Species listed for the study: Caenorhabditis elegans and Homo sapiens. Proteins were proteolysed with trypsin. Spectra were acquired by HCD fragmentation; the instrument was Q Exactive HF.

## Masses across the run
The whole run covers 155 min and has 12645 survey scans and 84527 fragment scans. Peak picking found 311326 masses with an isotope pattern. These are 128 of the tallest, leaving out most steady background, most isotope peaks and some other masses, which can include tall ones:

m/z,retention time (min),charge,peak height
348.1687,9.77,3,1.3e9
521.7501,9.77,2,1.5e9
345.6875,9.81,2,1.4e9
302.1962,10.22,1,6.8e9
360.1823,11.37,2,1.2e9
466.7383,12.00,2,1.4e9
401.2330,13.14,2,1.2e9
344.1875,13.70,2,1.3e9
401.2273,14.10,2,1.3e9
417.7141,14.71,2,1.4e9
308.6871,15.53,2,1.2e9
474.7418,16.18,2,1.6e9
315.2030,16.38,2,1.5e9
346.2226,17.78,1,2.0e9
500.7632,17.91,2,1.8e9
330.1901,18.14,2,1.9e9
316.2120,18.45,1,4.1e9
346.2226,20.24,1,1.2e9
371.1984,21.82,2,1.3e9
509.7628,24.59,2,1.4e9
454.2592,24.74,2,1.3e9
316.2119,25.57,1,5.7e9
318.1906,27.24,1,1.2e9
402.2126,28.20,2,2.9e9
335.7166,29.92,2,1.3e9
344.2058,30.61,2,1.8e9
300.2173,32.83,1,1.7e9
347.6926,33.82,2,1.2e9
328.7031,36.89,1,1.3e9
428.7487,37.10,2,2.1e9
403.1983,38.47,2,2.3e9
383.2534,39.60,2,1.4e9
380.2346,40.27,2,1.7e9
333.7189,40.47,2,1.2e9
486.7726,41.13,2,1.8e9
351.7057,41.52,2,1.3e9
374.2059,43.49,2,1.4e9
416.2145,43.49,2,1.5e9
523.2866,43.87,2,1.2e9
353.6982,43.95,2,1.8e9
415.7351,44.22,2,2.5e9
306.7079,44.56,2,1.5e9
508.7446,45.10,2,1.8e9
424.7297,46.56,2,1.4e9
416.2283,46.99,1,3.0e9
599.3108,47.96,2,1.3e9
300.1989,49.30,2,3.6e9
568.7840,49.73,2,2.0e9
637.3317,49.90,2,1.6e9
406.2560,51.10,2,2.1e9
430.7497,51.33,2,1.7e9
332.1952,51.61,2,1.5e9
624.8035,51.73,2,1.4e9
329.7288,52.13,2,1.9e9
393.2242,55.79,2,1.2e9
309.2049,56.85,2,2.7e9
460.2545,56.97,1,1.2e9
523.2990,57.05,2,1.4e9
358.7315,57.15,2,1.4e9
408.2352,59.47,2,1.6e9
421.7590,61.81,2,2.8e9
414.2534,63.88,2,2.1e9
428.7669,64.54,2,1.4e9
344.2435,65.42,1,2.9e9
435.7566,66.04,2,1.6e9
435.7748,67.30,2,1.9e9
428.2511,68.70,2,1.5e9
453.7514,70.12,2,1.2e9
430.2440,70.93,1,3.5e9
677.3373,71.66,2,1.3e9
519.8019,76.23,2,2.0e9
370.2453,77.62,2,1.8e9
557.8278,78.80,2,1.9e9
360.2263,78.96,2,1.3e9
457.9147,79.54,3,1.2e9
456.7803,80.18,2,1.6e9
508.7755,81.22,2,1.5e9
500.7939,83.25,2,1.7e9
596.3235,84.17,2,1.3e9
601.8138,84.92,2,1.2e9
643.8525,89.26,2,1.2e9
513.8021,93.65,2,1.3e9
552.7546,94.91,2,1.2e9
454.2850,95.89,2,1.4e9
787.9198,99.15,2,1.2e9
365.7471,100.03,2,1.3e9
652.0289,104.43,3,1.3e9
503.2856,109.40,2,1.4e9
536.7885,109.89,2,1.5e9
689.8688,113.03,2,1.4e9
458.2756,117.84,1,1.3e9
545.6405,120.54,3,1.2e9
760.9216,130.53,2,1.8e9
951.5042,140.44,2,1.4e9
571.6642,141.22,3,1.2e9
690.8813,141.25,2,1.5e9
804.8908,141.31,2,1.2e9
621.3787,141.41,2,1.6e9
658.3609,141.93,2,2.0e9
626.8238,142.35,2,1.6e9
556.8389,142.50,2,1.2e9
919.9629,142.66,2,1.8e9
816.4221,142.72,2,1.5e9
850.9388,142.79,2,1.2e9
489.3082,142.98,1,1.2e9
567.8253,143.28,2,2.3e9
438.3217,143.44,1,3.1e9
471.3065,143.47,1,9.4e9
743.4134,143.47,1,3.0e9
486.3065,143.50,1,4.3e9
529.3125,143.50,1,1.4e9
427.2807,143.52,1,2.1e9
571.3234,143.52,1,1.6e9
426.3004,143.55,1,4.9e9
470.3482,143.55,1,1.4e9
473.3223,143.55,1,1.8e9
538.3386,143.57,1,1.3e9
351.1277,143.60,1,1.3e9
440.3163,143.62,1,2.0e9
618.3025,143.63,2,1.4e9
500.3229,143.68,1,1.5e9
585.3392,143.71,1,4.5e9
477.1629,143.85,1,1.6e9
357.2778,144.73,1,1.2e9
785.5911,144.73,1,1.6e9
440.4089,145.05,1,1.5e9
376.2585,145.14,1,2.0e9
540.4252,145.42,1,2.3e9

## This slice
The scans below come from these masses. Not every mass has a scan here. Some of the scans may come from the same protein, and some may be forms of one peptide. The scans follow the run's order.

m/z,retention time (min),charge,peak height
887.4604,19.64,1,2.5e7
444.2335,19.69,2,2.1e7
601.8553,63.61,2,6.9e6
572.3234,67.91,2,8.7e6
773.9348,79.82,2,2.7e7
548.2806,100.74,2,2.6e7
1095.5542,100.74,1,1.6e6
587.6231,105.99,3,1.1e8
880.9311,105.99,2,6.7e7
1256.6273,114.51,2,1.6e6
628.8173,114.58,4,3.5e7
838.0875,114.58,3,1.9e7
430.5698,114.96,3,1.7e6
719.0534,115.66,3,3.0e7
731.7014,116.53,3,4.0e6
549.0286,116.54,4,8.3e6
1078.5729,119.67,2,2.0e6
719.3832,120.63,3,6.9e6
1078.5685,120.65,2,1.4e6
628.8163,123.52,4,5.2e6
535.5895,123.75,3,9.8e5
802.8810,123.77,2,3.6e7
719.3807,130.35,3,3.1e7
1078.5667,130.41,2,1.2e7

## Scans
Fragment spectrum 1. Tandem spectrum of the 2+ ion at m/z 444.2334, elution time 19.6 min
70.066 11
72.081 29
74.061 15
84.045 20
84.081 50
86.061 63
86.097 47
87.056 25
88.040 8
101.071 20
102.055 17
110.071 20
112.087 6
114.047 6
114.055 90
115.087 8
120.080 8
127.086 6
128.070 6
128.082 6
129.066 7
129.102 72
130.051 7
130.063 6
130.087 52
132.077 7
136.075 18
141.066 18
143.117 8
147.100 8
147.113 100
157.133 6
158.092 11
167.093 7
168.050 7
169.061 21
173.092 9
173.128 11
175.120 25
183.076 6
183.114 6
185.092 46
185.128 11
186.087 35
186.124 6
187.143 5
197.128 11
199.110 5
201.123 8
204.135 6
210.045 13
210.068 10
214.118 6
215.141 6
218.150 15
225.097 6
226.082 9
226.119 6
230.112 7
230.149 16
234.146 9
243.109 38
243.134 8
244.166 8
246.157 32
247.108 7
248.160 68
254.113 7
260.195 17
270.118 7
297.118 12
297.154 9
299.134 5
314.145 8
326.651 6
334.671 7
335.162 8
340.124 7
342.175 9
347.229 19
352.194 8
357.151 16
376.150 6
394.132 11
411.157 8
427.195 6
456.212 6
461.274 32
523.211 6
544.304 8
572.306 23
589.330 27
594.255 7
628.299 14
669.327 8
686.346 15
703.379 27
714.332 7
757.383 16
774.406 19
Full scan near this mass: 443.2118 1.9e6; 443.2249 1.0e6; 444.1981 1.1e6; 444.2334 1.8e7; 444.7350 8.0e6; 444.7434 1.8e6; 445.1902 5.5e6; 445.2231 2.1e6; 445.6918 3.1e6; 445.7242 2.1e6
Assigned peaks:
y1: 147.113
y2: 248.160
y3: 347.229
y4: 461.274
y5: 589.330
y6: 703.379
y6(2+): 352.194
y7: 774.406
b1: 114.055
b2: 185.092
b3: 299.134
b4: 427.195
y1-H2O: 129.102
y1-NH3: 130.087
y2-H2O: 230.149
y5-NH3: 572.306
y6-NH3: 686.346
y7-NH3: 757.383
a1: 86.061
internal ANQ: 314.145
internal QNV: 342.175
internal NQN: 357.151
imm. V: 72.081
imm. T: 74.061
imm. Q-NH3: 84.045
imm. K-NH3: 84.081
imm. N: 87.056
imm. Q: 101.071
Sequences that fit:
- [+42.0106]-AANQNVTK - very strong, 99%
From: Small ribosomal subunit protein uS3 (rps-3, P48152)

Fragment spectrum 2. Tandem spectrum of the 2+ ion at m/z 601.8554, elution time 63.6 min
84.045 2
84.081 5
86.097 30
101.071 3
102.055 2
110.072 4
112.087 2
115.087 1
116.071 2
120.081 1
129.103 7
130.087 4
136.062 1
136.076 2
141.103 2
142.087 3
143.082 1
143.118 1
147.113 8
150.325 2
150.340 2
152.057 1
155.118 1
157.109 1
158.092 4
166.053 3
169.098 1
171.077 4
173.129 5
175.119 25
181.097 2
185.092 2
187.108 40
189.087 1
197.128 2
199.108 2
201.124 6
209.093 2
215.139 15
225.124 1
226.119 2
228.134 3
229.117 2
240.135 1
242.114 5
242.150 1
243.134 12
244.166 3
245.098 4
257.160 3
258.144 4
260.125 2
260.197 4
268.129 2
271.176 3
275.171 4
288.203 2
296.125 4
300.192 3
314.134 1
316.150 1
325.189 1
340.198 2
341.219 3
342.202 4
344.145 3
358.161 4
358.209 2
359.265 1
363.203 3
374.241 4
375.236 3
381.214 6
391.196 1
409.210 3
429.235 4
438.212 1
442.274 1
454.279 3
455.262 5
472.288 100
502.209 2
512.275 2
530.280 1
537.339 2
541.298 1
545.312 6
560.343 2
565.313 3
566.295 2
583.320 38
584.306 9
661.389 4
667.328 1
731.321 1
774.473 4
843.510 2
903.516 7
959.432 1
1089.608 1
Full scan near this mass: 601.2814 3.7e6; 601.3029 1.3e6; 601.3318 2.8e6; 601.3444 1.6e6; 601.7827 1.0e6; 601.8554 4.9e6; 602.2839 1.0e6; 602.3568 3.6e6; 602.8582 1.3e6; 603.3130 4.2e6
Assigned peaks:
y1: 147.113
y2: 275.171
y3: 374.241
y5: 560.343
y6: 661.389
y7: 774.473
y8: 903.516
y9: 1089.608
y9(2+): 545.312
b2: 300.192
b3: 429.235
y1-H2O: 129.103
y1-NH3: 130.087
y2-H2O: 257.160
y2-NH3: 258.144
imm. E-H2O: 84.045
imm. K-NH3: 84.081
imm. L/I: 86.097
imm. Q: 101.071
imm. E: 102.055
Sequences that fit:
- IK[+58.0055]ELTSVVQK - moderate, 75%
- something else - very weak, 25%
From: Small ribosomal subunit protein uS3 (rps-3, P48152), if the peptide is right

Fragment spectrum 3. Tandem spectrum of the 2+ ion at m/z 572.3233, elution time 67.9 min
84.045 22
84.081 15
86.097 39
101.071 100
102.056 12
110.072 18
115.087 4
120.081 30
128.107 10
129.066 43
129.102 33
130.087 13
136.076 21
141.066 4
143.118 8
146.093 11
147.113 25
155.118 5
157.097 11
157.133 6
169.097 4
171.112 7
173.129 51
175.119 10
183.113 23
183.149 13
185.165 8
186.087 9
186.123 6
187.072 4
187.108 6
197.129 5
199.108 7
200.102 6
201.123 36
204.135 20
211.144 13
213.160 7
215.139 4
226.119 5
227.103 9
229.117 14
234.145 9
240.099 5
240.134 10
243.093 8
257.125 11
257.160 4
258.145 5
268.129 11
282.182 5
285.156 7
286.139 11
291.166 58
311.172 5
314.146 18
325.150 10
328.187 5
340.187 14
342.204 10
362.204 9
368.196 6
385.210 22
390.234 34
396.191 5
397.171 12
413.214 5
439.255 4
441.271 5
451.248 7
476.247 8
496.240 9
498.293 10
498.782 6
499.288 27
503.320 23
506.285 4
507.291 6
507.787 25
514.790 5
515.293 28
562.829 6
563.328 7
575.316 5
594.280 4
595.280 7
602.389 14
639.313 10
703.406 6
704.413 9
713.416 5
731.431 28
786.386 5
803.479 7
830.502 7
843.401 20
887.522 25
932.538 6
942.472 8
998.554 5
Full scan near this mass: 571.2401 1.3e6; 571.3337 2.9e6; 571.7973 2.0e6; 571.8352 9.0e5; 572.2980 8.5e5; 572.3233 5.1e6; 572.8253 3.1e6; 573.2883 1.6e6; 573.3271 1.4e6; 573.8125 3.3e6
Assigned peaks:
y1: 147.113
y2: 204.135
y3: 291.166
y4: 390.234
y5: 503.320
y6: 602.389
y7: 731.431
y8: 830.502
y9: 887.522
b2: 129.066
b3: 257.125
b4: 314.146
b5: 413.214
y1-H2O: 129.102
y1-NH3: 130.087
y2-H2O: 186.123
y2-NH3: 187.108
y7-H2O: 713.416
y10-NH3: 998.554
y10-H2O(2+): 499.288
b3-NH3: 240.099
b5-NH3: 396.191
a2: 101.071
internal GVE-H2O: 268.129
internal QGV: 285.156
internal GVE: 286.139
internal VEV: 328.187
internal EVI: 342.204
internal GVEV: 385.210
internal VEVI: 441.271
imm. E-H2O: 84.045
imm. K-NH3: 84.081
imm. L/I: 86.097
imm. E: 102.056
Sequences that fit:
- GAQGVEVIVSGK - very strong, 99%
From: Small ribosomal subunit protein uS3 (rps-3, P48152)

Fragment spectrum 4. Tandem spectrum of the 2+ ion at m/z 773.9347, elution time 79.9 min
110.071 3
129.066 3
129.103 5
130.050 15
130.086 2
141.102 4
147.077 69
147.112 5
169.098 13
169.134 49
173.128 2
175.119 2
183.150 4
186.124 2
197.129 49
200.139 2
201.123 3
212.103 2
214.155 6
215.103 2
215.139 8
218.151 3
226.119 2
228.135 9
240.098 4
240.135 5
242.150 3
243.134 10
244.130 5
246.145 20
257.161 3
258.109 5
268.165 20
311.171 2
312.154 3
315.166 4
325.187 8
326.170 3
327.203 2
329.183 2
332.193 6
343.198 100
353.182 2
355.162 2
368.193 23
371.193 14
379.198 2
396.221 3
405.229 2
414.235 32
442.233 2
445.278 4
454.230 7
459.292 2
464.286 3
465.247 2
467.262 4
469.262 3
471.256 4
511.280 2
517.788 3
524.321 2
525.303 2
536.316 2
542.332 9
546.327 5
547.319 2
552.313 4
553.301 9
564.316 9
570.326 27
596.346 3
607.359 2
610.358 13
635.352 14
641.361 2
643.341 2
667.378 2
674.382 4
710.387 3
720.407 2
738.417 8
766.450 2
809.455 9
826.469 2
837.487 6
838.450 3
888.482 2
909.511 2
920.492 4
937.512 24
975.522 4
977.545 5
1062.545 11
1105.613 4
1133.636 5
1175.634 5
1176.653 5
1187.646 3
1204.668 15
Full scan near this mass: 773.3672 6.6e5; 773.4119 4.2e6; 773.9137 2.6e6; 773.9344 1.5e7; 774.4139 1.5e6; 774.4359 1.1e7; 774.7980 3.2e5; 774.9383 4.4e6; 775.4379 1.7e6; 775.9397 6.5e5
Assigned peaks:
y1: 147.077
y2: 246.145
y4: 414.235
y6: 610.358
y10: 977.545
b2: 244.130
b3: 343.198
b4: 471.256
b5: 570.326
b6: 667.378
b7: 738.417
b8: 809.455
b8(2+): 405.229
b9: 937.512
b9(2+): 469.262
b10(2+): 517.788
b11: 1133.636
b12: 1204.668
y1-H2O: 129.066
y1-NH3: 130.050
y2-H2O: 228.135
b2-H2O: 226.119
b3-H2O: 325.187
b3-NH3: 326.170
b4-NH3: 454.230
b5-H2O: 552.313
b5-NH3: 553.301
b7-H2O: 720.407
b8-H2O(2+): 396.221
b9-NH3: 920.492
b12-NH3: 1187.646
a5: 542.332
a9: 909.511
internal PA-CO: 141.102
internal PA: 169.098
internal VP-CO: 169.134
internal VP: 197.129
internal DV: 215.103
internal PAA: 240.135
internal VPA: 268.165
internal VQV: 327.203
internal PAAQ: 368.193
internal DVQV: 442.233
internal PVAPV: 464.286
internal PAAQP: 465.247
internal PAAQPV: 564.316
Sequences that fit:
- KDVQVPAAQPVAPVQ - very strong, 99%
From: Small ribosomal subunit protein uS3 (rps-3, P48152)

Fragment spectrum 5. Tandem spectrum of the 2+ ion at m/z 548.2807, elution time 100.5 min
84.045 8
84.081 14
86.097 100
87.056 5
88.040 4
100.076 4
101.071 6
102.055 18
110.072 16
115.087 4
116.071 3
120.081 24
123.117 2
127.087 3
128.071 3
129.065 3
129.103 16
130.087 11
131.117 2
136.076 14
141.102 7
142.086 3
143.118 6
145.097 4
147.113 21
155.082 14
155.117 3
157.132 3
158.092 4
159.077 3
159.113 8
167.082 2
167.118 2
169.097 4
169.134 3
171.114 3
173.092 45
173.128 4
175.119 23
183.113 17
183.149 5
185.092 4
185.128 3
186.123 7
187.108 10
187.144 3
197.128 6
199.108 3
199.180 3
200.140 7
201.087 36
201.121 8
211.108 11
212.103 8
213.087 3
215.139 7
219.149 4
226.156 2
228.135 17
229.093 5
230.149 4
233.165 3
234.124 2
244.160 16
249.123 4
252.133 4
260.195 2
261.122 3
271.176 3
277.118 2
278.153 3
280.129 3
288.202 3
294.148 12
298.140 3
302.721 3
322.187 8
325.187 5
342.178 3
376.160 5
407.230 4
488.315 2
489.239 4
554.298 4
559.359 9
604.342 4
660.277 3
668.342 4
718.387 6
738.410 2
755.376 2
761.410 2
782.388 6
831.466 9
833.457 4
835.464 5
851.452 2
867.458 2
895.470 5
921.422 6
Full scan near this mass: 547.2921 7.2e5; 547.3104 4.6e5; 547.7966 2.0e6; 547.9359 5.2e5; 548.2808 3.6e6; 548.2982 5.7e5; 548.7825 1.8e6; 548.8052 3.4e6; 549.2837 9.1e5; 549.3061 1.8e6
Assigned peaks:
y1: 147.113
y2: 294.148
y3: 407.230
y4: 554.298
y5: 668.342
y6: 782.388
y7: 895.470
b2: 201.087
y1-H2O: 129.103
y1-NH3: 130.087
y2-CH4SO: 230.149
y2-NH3: 277.118
y5-CH4SO: 604.342
y6-CH4SO: 718.387
a2: 173.092
internal LNN: 342.178
internal NNF: 376.160
imm. E-H2O: 84.045
imm. K-NH3: 84.081
imm. L/I: 86.097
imm. N: 87.056
imm. E: 102.055
imm. F: 120.081
Sequences that fit:
- AELNNFLM[+15.9949]K - very strong, 99%
From: Small ribosomal subunit protein uS3 (rps-3, P48152)

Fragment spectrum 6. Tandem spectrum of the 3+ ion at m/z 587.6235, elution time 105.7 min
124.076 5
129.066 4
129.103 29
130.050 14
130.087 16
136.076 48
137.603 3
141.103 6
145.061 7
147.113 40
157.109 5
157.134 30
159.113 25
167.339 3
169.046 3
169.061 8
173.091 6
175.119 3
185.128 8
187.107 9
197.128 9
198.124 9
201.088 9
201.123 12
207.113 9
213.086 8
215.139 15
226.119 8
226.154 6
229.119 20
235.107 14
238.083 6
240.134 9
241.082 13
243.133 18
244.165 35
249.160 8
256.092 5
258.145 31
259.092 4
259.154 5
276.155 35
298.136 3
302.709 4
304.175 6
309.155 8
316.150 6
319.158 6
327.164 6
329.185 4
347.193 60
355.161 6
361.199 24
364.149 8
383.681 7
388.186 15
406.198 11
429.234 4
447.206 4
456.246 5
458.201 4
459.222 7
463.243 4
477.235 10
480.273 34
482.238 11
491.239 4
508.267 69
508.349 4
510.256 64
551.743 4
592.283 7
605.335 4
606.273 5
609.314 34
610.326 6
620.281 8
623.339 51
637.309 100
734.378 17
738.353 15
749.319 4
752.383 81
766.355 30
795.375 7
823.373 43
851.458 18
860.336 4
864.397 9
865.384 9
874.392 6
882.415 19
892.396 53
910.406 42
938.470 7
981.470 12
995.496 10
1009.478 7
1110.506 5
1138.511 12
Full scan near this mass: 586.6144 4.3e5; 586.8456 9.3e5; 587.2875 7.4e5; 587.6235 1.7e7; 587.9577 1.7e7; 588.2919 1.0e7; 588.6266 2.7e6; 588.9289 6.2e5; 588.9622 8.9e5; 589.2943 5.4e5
Assigned peaks:
y1: 147.113
y2: 276.155
y3: 347.193
y4: 510.256
y5: 623.339
y6: 752.383
y7: 851.458
y9: 995.496
b2: 304.175
b3: 361.199
b4: 508.267
b5: 637.309
b5(2+): 319.158
b6: 766.355
b6(2+): 383.681
b7: 823.373
b8: 910.406
b9: 1009.478
b10: 1138.511
y1-H2O: 129.103
y1-NH3: 130.087
y2-H2O: 258.145
y3-H2O: 329.185
y5-H2O: 605.335
y6-H2O: 734.378
b4-NH3: 491.239
b5-NH3: 620.281
b6-NH3: 749.319
b8-H2O: 892.396
a4: 480.273
a5: 609.314
a6: 738.353
a7: 795.375
a8: 882.415
internal GS: 145.061
internal SV-CO: 159.113
internal AE-CO: 173.091
internal SV: 187.107
internal AE: 201.088
internal VE-CO: 201.123
internal YA-CO: 207.113
internal EL-CO: 215.139
internal VE: 229.119
internal YA: 235.107
internal EE-H2O: 241.082
internal EL: 243.133
internal EE: 259.092
internal SVE: 316.150
internal YAE: 364.149
internal ELY-H2O: 388.186
internal ELY: 406.198
internal SVEL: 429.234
internal ELYA: 477.235
imm. Y: 136.076
Sequences that fit:
- RFGFEEGSVELYAEK - very strong, 99%
From: Small ribosomal subunit protein uS3 (rps-3, P48152)

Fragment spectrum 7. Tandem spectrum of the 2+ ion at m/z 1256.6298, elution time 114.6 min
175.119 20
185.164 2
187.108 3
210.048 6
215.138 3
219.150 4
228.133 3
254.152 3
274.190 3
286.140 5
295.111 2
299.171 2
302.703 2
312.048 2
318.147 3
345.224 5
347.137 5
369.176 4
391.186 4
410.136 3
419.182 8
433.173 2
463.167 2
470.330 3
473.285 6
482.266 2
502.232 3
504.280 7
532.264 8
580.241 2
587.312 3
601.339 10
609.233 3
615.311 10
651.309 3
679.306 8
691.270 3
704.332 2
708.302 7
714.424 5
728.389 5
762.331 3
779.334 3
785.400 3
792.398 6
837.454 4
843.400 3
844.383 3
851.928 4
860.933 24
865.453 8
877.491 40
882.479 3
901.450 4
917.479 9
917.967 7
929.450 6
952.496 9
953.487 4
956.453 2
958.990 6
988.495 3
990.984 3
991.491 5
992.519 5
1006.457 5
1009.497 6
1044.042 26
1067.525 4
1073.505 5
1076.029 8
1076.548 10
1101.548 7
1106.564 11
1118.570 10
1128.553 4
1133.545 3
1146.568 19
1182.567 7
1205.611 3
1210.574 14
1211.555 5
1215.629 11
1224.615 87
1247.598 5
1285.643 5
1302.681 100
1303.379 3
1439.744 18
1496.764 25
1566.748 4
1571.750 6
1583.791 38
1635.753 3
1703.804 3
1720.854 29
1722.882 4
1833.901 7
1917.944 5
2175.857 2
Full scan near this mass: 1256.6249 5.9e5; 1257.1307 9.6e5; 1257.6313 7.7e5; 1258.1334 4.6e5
Assigned peaks:
y1: 175.119
y2: 274.190
y3: 345.224
y4: 473.285
y5: 601.339
y6: 714.424
y7: 877.491
y8: 992.519
y9: 1106.564
y10: 1205.611
y11: 1302.681
y12: 1439.744
y13: 1496.764
y14: 1583.791
y15: 1720.854
y15(2+): 860.933
y16: 1833.901
y16(2+): 917.479
y17(2+): 990.984
y19(2+): 1076.029
y20(2+): 1133.545
b6: 679.306
b7: 792.398
b8: 929.450
b10: 1073.505
b11: 1210.574
b15: 1635.753
b17(2+): 956.453
y11-NH3: 1285.643
y14-NH3: 1566.748
y15-NH3: 1703.804
y15-H2O(2+): 851.928
y17-CH4SO(2+): 958.990
y19-CH4SO(2+): 1044.042
y19-NH3(2+): 1067.525
b6-CH4SO: 615.311
b8-CH4SO: 865.453
b11-CH4SO: 1146.568
b15-CH4SO: 1571.750
a2: 219.150
a11: 1182.567
parent-H2O(2+): 1247.598
internal DGL: 286.140
internal QAV: 299.171
internal GLM[+15.9949]: 318.147
internal DGLM[+15.9949]: 433.173
y17(2+) isotope: 991.491
Sequences that fit:
- FVDGLM[+15.9949]IHSGHPVNDYIQQAVR - very strong, 99%
From: Small ribosomal subunit protein uS3 (rps-3, P48152)

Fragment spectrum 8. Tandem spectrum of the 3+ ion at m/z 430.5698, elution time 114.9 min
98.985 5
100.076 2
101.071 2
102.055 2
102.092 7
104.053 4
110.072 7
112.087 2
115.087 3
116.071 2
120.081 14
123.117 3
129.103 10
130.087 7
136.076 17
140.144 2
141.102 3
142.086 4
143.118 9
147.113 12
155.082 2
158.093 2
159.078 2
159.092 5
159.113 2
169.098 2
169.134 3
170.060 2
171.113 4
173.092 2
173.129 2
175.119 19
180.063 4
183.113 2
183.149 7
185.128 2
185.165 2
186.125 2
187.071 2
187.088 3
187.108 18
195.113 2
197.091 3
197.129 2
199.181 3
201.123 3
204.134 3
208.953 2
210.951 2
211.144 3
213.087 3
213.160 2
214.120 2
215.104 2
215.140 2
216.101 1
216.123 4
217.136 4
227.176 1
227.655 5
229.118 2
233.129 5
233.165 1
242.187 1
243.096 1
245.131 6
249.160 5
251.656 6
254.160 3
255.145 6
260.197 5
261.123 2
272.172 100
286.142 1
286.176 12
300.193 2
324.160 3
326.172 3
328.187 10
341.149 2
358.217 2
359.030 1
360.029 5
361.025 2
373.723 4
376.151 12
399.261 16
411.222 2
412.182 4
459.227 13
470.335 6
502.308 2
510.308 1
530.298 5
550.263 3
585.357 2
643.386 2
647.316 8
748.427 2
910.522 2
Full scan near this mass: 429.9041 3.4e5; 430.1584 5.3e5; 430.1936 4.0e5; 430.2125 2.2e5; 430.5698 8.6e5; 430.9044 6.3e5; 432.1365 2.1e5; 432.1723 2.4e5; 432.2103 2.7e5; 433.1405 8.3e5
Assigned peaks:
y1: 175.119
y2: 272.172
y4: 550.263
y5: 647.316
y5(2+): 324.160
b2: 286.176
b3: 399.261
b4: 530.298
b5: 643.386
y1-NH3: 158.093
y2-H2O: 254.160
y2-NH3: 255.145
a4: 502.308
internal IML: 358.217
internal PYD: 376.151
imm. M: 104.053
imm. R-NH3: 112.087
imm. Y: 136.076
Sequences that fit:
- VK[+58.0055]IMLPYDPR - moderate, 75%
- something else - very weak, 25%
From: Small ribosomal subunit protein uS3 (rps-3, P48152), if the peptide is right

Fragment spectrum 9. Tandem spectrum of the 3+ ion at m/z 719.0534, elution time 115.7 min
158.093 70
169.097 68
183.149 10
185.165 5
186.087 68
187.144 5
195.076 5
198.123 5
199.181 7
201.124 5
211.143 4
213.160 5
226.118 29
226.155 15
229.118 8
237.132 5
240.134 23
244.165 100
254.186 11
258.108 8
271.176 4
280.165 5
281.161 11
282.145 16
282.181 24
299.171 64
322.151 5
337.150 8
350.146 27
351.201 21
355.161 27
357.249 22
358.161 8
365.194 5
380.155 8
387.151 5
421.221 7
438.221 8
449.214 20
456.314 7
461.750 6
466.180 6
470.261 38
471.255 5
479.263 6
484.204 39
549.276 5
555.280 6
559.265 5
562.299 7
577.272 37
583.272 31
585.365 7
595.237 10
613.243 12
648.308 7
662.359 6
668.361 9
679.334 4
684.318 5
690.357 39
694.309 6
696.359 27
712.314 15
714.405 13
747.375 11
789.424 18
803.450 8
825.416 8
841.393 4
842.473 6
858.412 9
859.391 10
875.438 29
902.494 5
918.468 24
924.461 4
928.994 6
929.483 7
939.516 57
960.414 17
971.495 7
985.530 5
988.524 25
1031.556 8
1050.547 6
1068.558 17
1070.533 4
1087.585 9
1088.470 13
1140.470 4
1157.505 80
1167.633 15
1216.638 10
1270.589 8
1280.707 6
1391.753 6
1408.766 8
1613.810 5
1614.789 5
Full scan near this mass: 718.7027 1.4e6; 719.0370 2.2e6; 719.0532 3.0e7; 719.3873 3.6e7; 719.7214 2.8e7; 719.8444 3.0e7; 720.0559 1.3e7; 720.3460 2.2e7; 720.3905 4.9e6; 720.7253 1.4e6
Assigned peaks:
y2: 244.165
y3: 357.249
y4: 456.314
y5: 585.365
y6: 714.405
y7: 842.473
y8: 939.516
y8(2+): 470.261
y9: 1068.558
y10: 1167.633
y11: 1280.707
y12: 1408.766
y16(2+): 928.994
y17(2+): 985.530
b2: 186.087
b3: 299.171
b6: 648.308
b7: 747.375
b8: 875.438
b8(2+): 438.221
b9: 988.524
b10: 1087.585
b11: 1216.638
y2-H2O: 226.155
y8-NH3(2+): 461.750
y9-H2O: 1050.547
y12-NH3: 1391.753
b3-H2O: 281.161
b3-NH3: 282.145
b7-H2O(2+): 365.194
b8-NH3: 858.412
b9-NH3: 971.495
a2: 158.093
a3: 271.176
internal LP-CO: 183.149
internal IV-CO: 185.165
internal PQ-CO: 198.123
internal VE-CO: 201.124
internal LP: 211.143
internal IV: 213.160
internal PQ: 226.118
internal VE: 229.118
internal QE: 258.108
internal ALP: 282.181
internal EPQ-H2O: 337.150
internal PDH: 350.146
internal EPQ: 355.161
internal EEV: 358.161
internal QEE: 387.151
internal PDHV: 449.214
internal EPQE: 484.204
internal PDHVQ: 577.272
internal PQEEV: 583.272
internal PDHVQI: 690.357
internal PQEEVL: 696.359
Sequences that fit:
- NALPDHVQIVEPQEEVLPK - very strong, 99%
From: Small ribosomal subunit protein uS3 (rps-3, P48152)

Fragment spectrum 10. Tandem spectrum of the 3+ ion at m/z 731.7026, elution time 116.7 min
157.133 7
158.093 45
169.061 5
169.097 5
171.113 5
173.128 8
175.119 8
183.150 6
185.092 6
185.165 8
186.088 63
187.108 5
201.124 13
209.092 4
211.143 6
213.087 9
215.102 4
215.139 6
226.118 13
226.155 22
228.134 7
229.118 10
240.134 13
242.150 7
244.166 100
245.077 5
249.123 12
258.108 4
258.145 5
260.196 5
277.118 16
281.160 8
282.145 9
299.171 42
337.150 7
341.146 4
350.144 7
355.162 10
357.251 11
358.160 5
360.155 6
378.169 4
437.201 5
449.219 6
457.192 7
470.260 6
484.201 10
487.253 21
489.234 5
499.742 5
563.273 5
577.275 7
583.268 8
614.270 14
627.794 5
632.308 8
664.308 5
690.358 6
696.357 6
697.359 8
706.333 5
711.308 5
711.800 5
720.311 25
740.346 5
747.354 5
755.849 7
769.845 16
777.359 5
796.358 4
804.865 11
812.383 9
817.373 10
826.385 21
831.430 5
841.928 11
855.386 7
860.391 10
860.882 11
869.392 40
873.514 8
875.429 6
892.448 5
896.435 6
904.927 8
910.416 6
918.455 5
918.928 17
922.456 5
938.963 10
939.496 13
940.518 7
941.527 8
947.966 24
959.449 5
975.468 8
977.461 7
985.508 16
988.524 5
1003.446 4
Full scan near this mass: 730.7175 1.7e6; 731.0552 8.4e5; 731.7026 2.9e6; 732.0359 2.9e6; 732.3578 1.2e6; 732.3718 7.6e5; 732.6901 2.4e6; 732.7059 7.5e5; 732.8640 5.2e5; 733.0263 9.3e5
Against scan 9, the neutral mass is about 37.95 Da heavier. Shared peaks include scan 9's b2, b3, b8, b9, y2, y3 and y8(2+). Shifted by that mass, divided by the ion's charge: that scan's y16(2+) to 947.966.
Assigned peaks:
y2: 244.166
y3: 357.251
y8(2+): 470.260
y14(2+): 841.928
y16(2+): 947.966
b2: 186.088
b3: 299.171
b8: 875.429
b9: 988.524
b11(2+): 627.794
b13(2+): 740.346
b14(2+): 804.865
b15(2+): 869.392
b16(2+): 918.928
b17(2+): 975.468
y2-H2O: 226.155
y16-H2O(2+): 938.963
b2-NH3: 169.061
b3-H2O: 281.160
b3-NH3: 282.145
b14-NH3(2+): 796.358
b15-H2O(2+): 860.391
b15-NH3(2+): 860.882
b16-NH3(2+): 910.416
a2: 158.093
internal LP-CO: 183.150
internal PD-CO: 185.092
internal EV-CO: 201.124
internal LP: 211.143
internal PD: 213.087
internal PQ: 226.118
internal VQ: 228.134
internal EV: 229.118
internal QI: 242.150
internal QE: 258.108
internal PQE-H2O: 337.150
internal PDH: 350.144
internal PQE: 355.162
internal EEV: 358.160
internal PQEE: 484.201
internal PDHVQ: 577.275
internal PDHVQI: 690.358
internal PQEEVL: 696.357
Sequences that fit:
- NALPDHVQIVEPQEEVLPK with a calcium ion in place of two protons (+37.947 Da); the site is not settled - strong, 90%
From: Small ribosomal subunit protein uS3 (rps-3, P48152)

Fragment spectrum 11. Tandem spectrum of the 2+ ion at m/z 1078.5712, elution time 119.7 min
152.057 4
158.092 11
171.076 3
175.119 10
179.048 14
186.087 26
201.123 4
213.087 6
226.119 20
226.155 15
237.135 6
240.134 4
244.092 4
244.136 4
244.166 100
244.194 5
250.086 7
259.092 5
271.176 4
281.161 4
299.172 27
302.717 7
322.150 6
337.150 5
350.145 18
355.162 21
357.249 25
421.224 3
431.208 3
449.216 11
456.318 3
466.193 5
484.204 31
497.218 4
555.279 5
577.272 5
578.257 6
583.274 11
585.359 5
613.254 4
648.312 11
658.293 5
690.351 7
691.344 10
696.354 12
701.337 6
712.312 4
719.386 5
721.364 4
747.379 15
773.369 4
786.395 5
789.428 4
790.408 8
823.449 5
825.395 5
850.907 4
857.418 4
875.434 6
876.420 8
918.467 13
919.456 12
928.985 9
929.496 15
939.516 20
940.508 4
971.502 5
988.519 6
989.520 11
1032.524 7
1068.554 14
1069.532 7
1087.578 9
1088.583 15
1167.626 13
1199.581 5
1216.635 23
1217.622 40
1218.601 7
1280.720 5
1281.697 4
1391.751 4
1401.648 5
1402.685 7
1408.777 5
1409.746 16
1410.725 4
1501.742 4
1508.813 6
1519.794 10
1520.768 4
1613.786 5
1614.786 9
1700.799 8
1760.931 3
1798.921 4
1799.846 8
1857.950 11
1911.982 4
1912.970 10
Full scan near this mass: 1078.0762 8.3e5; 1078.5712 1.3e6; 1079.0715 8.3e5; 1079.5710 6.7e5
Relative to scan 9, the neutral mass is about 0.99 Da heavier. Recurring here: scan 9's y2, y3, y4, y5, y8, y9, y10 and y11. Shifted by that mass: that scan's b8 to 876.420, b9 to 989.520, b10 to 1088.583, b11 to 1217.622, y12 to 1409.746.
Assigned peaks:
y2: 244.166
y3: 357.249
y4: 456.318
y5: 585.359
y8: 939.516
y9: 1068.554
y10: 1167.626
y11: 1280.720
y12: 1409.746
y13: 1508.813
y14(2+): 823.449
y15: 1760.931
y16: 1857.950
y16(2+): 929.496
b2: 186.087
b3: 299.172
b6: 648.312
b7: 747.379
b8: 876.420
b9: 989.520
b10: 1088.583
b11: 1217.622
b14(2+): 786.395
b15: 1700.799
b15(2+): 850.907
b16: 1799.846
b17: 1912.970
y2-H2O: 226.155
y12-H2O: 1391.751
b3-H2O: 281.161
b9-H2O: 971.502
a2: 158.092
a3: 271.176
a7: 719.386
internal PD: 213.087
internal PQ: 226.119
internal HV: 237.135
internal EE: 259.092
internal EPQ-H2O: 337.150
internal PDH: 350.145
internal EPQ: 355.162
internal PDHV: 449.216
internal EPQE: 484.204
internal PDHVQ[+0.9840]: 578.257
internal PQEEV: 583.274
internal PDHVQ[+0.9840]I: 691.344
internal PQEEVL: 696.354
Sequences that fit:
- NALPDHVQ[+0.9840]IVEPQEEVLPK - very strong, 98%
From: Small ribosomal subunit protein uS3 (rps-3, P48152)

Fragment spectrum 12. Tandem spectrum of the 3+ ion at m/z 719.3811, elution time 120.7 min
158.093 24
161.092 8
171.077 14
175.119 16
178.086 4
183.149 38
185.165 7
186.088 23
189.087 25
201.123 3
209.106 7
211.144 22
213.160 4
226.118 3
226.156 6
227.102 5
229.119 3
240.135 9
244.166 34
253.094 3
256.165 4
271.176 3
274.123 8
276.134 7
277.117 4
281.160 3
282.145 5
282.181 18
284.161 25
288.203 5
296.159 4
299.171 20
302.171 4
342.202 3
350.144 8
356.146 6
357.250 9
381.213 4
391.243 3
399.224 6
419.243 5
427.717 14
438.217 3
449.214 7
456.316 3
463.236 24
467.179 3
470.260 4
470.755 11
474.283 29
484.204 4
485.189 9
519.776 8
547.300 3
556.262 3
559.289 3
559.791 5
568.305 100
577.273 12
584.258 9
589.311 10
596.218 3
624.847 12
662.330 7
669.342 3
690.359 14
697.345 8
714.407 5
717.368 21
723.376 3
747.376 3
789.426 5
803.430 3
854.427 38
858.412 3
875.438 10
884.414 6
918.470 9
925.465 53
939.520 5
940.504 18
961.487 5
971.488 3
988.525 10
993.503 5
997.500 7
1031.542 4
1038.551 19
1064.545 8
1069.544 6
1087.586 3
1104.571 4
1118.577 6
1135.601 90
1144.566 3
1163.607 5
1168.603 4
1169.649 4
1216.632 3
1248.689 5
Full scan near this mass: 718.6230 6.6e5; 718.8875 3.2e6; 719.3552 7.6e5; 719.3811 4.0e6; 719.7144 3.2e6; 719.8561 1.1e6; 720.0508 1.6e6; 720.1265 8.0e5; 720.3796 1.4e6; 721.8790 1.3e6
Same neutral mass as scan 11, in a different charge state. A modification may sit on another residue here, which would move the fragments between the two sites. The peaks in common include scan 11's b2, b3, b7, y2, y3 and y4.
Assigned peaks:
y2: 244.166
y3: 357.250
y4: 456.316
y6: 714.407
y8: 940.504
y8(2+): 470.755
y9: 1069.544
y10: 1168.603
b2: 186.088
b3: 299.171
b7: 747.376
b8: 875.438
b8(2+): 438.217
b9: 988.525
b10: 1087.586
b11: 1216.632
y2-H2O: 226.156
b3-H2O: 281.160
b3-NH3: 282.145
b8-NH3: 858.412
b9-NH3: 971.488
a2: 158.093
a3: 271.176
Sequences that fit:
- NALPDHVQIVEPQ[+0.9840]EEVLPK - very strong, 98%
From: Small ribosomal subunit protein uS3 (rps-3, P48152)

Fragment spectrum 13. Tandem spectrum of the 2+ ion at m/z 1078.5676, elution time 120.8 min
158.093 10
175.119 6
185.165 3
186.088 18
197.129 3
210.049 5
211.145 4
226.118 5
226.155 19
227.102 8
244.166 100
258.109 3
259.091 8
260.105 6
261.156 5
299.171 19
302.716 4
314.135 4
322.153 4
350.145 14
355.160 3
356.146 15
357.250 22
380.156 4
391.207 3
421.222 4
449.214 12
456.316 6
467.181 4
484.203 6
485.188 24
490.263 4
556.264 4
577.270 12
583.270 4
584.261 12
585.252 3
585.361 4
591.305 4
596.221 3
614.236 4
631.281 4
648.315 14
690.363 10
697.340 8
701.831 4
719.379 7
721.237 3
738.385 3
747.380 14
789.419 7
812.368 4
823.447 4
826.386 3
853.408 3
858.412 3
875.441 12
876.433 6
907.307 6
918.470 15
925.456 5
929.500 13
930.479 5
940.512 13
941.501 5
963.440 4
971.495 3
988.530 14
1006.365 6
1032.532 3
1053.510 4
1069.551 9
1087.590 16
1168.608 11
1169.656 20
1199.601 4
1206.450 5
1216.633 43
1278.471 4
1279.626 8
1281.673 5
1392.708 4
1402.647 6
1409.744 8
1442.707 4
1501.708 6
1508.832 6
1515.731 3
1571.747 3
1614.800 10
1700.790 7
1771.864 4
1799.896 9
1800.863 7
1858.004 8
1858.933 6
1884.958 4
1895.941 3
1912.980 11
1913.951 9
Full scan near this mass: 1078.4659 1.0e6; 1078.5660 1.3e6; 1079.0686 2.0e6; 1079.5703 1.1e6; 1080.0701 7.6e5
The same neutral mass as scan 12, in a different charge state and at about the same time. Shared peaks include scan 12's b10, b11, y2, y3, y4, y8, y9 and y10.
Assigned peaks:
y2: 244.166
y3: 357.250
y4: 456.316
y5: 585.361
y8: 940.512
y9: 1069.551
y10: 1168.608
y11: 1281.673
y12: 1409.744
y13: 1508.832
y14(2+): 823.447
y16(2+): 929.500
b2: 186.088
b3: 299.171
b6: 648.315
b7: 747.380
b8: 875.441
b9: 988.530
b10: 1087.590
b11: 1216.633
b13: 1442.707
b14: 1571.747
b15: 1700.790
b16: 1799.896
b17: 1912.980
y2-H2O: 226.155
y12-NH3: 1392.708
b6-NH3: 631.281
b8-NH3: 858.412
b9-NH3: 971.495
b11-NH3: 1199.601
b17-NH3: 1895.941
a2: 158.093
a7: 719.379
internal LP: 211.145
internal EP: 227.102
internal Q[+0.9840]E: 259.091
internal PDH: 350.145
internal EPQ[+0.9840]: 356.146
internal PDHV: 449.214
internal EPQ[+0.9840]E: 485.188
internal PDHVQ: 577.270
internal PQ[+0.9840]EEVL: 697.340
Sequences that fit:
- NALPDHVQIVEPQ[+0.9840]EEVLPK - strong, 95%
From: Small ribosomal subunit protein uS3 (rps-3, P48152)

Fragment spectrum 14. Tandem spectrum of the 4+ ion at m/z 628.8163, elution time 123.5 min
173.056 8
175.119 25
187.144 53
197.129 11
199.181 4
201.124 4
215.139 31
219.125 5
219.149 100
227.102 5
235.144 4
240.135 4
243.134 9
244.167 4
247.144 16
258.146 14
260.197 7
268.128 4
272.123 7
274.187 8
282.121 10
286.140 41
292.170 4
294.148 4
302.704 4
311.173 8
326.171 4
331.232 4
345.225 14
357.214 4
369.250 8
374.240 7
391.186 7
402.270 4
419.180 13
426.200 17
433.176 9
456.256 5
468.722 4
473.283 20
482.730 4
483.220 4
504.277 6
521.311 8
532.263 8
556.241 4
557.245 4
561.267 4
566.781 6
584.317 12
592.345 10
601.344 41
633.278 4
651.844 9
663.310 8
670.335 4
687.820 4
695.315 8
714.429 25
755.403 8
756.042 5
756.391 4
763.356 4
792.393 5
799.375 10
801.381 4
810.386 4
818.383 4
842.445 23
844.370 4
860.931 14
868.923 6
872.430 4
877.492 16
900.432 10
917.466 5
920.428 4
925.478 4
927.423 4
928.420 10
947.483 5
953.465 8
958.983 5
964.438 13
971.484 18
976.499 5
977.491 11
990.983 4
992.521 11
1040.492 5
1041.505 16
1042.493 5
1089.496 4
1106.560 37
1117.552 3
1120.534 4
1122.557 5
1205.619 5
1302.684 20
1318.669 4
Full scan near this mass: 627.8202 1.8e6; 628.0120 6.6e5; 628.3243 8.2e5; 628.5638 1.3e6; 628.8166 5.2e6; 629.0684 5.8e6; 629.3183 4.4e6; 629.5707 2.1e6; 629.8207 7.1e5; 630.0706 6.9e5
The same neutral mass as scan 7, at another charge, but 9 min later. Shared peaks include scan 7's y7, y8, y9, y10, y11, y15(2+), y16(2+) and y17(2+).
Assigned peaks:
y1: 175.119
y2: 274.187
y3: 345.225
y4: 473.283
y5: 601.344
y6: 714.429
y7: 877.492
y8: 992.521
y9: 1106.560
y10: 1205.619
y11: 1302.684
y11(2+): 651.844
y15(2+): 860.931
y16(2+): 917.466
y17(2+): 990.983
y20(3+): 756.042
b2: 247.144
b7: 792.393
b15(2+): 818.383
y4-NH3: 456.256
y5-NH3: 584.317
a2: 219.149
internal VDG: 272.123
internal HSG: 282.121
internal DGL: 286.140
internal PVN: 311.173
internal HSGH: 419.180
internal PVND: 426.200
internal DGLM[+15.9949]: 433.176
Sequences that fit:
- FVDGLM[+15.9949]IHSGHPVNDYIQQAVR - very strong, 99%
From: Small ribosomal subunit protein uS3 (rps-3, P48152)

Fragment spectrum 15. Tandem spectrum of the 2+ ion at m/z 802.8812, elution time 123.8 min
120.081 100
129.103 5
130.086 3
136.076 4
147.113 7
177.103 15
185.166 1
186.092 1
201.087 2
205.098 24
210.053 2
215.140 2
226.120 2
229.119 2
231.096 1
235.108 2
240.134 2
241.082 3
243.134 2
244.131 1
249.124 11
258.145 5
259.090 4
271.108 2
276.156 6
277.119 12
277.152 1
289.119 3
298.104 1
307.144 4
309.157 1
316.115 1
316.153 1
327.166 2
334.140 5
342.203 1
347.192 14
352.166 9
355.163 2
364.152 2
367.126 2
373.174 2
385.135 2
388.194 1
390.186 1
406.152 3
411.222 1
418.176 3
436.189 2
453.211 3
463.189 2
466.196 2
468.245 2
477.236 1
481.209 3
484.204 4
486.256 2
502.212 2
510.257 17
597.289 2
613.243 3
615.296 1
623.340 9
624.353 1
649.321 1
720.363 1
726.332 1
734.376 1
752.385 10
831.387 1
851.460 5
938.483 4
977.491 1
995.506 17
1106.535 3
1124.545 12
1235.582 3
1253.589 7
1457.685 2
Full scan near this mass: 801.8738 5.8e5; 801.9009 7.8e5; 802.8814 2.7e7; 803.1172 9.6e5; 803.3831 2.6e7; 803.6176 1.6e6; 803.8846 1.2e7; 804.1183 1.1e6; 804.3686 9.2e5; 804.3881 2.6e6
Relative to scan 6, the neutral mass is about 156.10 Da lighter. Recurring here: scan 6's y1, y2, y3, y4, y5, y6, y7 and y9. Moved by the same mass: scan 6's b3 to 205.098 (b2 here), b4 to 352.166 (b3 here), b5 to 481.209 (b4 here).
Assigned peaks:
y1: 147.113
y2: 276.156
y3: 347.192
y4: 510.257
y5: 623.340
y6: 752.385
y7: 851.460
y8: 938.483
y9: 995.506
y10: 1124.545
y11: 1253.589
y13: 1457.685
b2: 205.098
b3: 352.166
b4: 481.209
y1-H2O: 129.103
y1-NH3: 130.086
y2-H2O: 258.145
y6-H2O: 734.376
y9-H2O: 977.491
y10-H2O: 1106.535
y11-H2O: 1235.582
a2: 177.103
a4: 453.211
internal AE: 201.087
internal EL-CO: 215.140
internal GSV-H2O: 226.120
internal VE: 229.119
internal YA: 235.108
internal EL: 243.134
internal GSV: 244.131
internal FE-CO: 249.124
internal FE: 277.119
internal EEG-H2O: 298.104
internal EEG: 316.115
internal SVE: 316.153
internal GFE: 334.140
internal VEL: 342.203
internal YAE: 364.152
internal EGSV: 373.174
internal ELYA: 477.236
imm. F: 120.081
imm. Y: 136.076
Sequences that fit:
- FGFEEGSVELYAEK - very strong, 99%
From: Small ribosomal subunit protein uS3 (rps-3, P48152)

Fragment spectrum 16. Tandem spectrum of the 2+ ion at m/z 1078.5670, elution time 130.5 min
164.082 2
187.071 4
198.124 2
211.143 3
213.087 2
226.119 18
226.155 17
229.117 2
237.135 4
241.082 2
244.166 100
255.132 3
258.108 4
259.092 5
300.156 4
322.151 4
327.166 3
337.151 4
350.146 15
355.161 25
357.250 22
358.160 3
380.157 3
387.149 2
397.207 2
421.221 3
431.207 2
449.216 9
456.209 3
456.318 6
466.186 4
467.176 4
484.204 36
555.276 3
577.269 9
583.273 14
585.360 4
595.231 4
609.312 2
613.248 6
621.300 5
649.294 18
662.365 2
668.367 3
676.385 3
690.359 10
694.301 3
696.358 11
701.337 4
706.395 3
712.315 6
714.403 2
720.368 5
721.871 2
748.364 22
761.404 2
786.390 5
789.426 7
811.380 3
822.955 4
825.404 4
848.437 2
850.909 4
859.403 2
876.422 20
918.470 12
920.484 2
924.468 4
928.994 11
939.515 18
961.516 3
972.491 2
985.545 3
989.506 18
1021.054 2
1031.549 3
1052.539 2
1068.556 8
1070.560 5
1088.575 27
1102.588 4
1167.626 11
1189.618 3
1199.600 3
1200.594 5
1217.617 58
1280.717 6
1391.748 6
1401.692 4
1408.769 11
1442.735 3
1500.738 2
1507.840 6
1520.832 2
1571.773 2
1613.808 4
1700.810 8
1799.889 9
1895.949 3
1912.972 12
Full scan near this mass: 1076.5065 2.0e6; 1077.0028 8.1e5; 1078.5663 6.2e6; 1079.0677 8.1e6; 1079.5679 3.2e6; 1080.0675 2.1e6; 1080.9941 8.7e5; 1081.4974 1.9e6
Same precursor as scan 13, but 10 min later. A modification may sit on another residue here, which would move the fragments between the two sites. Recurring here: that scan's b14, b15, b16, b17, y2, y3, y4 and y5.
Assigned peaks:
y2: 244.166
y3: 357.250
y4: 456.318
y5: 585.360
y6: 714.403
y8: 939.515
y9: 1068.556
y10: 1167.626
y11: 1280.717
y12: 1408.769
y13: 1507.840
y14(2+): 822.955
y16(2+): 928.994
y18(2+): 1021.054
b2: 187.071
b3: 300.156
b4: 397.207
b6: 649.294
b7: 748.364
b8: 876.422
b9: 989.506
b10: 1088.575
b11: 1217.617
b11(2+): 609.312
b13: 1442.735
b13(2+): 721.871
b14: 1571.773
b14(2+): 786.390
b15: 1700.810
b15(2+): 850.909
b16: 1799.889
b17: 1912.972
y2-H2O: 226.155
y12-NH3: 1391.748
y16-NH3(2+): 920.484
b8-NH3: 859.403
b10-H2O: 1070.560
b11-H2O: 1199.600
b11-NH3: 1200.594
b17-NH3: 1895.949
a6: 621.300
a7: 720.368
a9: 961.516
a11: 1189.618
internal PQ-CO: 198.124
internal LP: 211.143
internal PD: 213.087
internal PQ: 226.119
internal VE: 229.117
internal HV: 237.135
internal EE-H2O: 241.082
internal QE: 258.108
internal EE: 259.092
internal EPQ-H2O: 337.151
internal PDH: 350.146
internal EPQ: 355.161
internal EEV: 358.160
internal QEE: 387.149
internal PDHV: 449.216
internal EPQE: 484.204
internal PDHVQ: 577.269
internal PQEEV: 583.273
internal PDHVQI: 690.359
internal PQEEVL: 696.358
Sequences that fit:
- N[+0.9840]ALPDHVQIVEPQEEVLPK - very strong, 99%
From: Small ribosomal subunit protein uS3 (rps-3, P48152)

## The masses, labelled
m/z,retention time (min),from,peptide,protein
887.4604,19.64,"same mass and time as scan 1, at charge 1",[+42.0106]-AANQNVTK,rps-3
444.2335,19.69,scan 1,[+42.0106]-AANQNVTK,rps-3
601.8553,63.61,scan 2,IK[+58.0055]ELTSVVQK (uncertain),"rps-3, if the peptide is right"
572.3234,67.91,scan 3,GAQGVEVIVSGK,rps-3
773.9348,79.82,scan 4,KDVQVPAAQPVAPVQ,rps-3
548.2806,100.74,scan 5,AELNNFLM[+15.9949]K,rps-3
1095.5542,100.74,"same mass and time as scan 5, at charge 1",AELNNFLM[+15.9949]K,rps-3
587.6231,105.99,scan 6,RFGFEEGSVELYAEK,rps-3
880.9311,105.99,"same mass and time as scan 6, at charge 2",RFGFEEGSVELYAEK,rps-3
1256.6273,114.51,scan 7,FVDGLM[+15.9949]IHSGHPVNDYIQQAVR,rps-3
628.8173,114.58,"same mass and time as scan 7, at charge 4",FVDGLM[+15.9949]IHSGHPVNDYIQQAVR,rps-3
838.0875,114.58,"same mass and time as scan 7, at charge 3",FVDGLM[+15.9949]IHSGHPVNDYIQQAVR,rps-3
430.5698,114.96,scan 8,VK[+58.0055]IMLPYDPR (uncertain),"rps-3, if the peptide is right"
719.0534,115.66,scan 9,NALPDHVQIVEPQEEVLPK,rps-3
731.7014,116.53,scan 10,NALPDHVQIVEPQEEVLPK with a calcium ion in place of two protons (+37.947 Da); the site is not settled,rps-3
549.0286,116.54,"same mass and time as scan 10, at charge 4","NALPDHVQIVEPQEEVLPK and a calcium ion in place of two protons (+37.947 Da), position not fixed by the fragments",rps-3
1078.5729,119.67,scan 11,NALPDHVQ[+0.9840]IVEPQEEVLPK,rps-3
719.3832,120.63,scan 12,NALPDHVQIVEPQ[+0.9840]EEVLPK,rps-3
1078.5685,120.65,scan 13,NALPDHVQIVEPQ[+0.9840]EEVLPK,rps-3
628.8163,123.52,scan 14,FVDGLM[+15.9949]IHSGHPVNDYIQQAVR,rps-3
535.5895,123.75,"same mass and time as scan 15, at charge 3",FGFEEGSVELYAEK,rps-3
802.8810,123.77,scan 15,FGFEEGSVELYAEK,rps-3
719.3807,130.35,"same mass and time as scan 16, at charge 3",N[+0.9840]ALPDHVQIVEPQEEVLPK,rps-3
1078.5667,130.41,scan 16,N[+0.9840]ALPDHVQIVEPQEEVLPK,rps-3

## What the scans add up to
- Scans 1, 3, 4, 5, 6, 7, 9, 10, 11, 12, 13, 14, 15 and 16: 8 peptides of Small ribosomal subunit protein uS3 (rps-3, P48152). These scans cover residues 2-9, 21-29, 78-92, 132-143, 154-175, 204-222 and 233-247 of its 247 residues. Scans 2 and 8 may belong here too.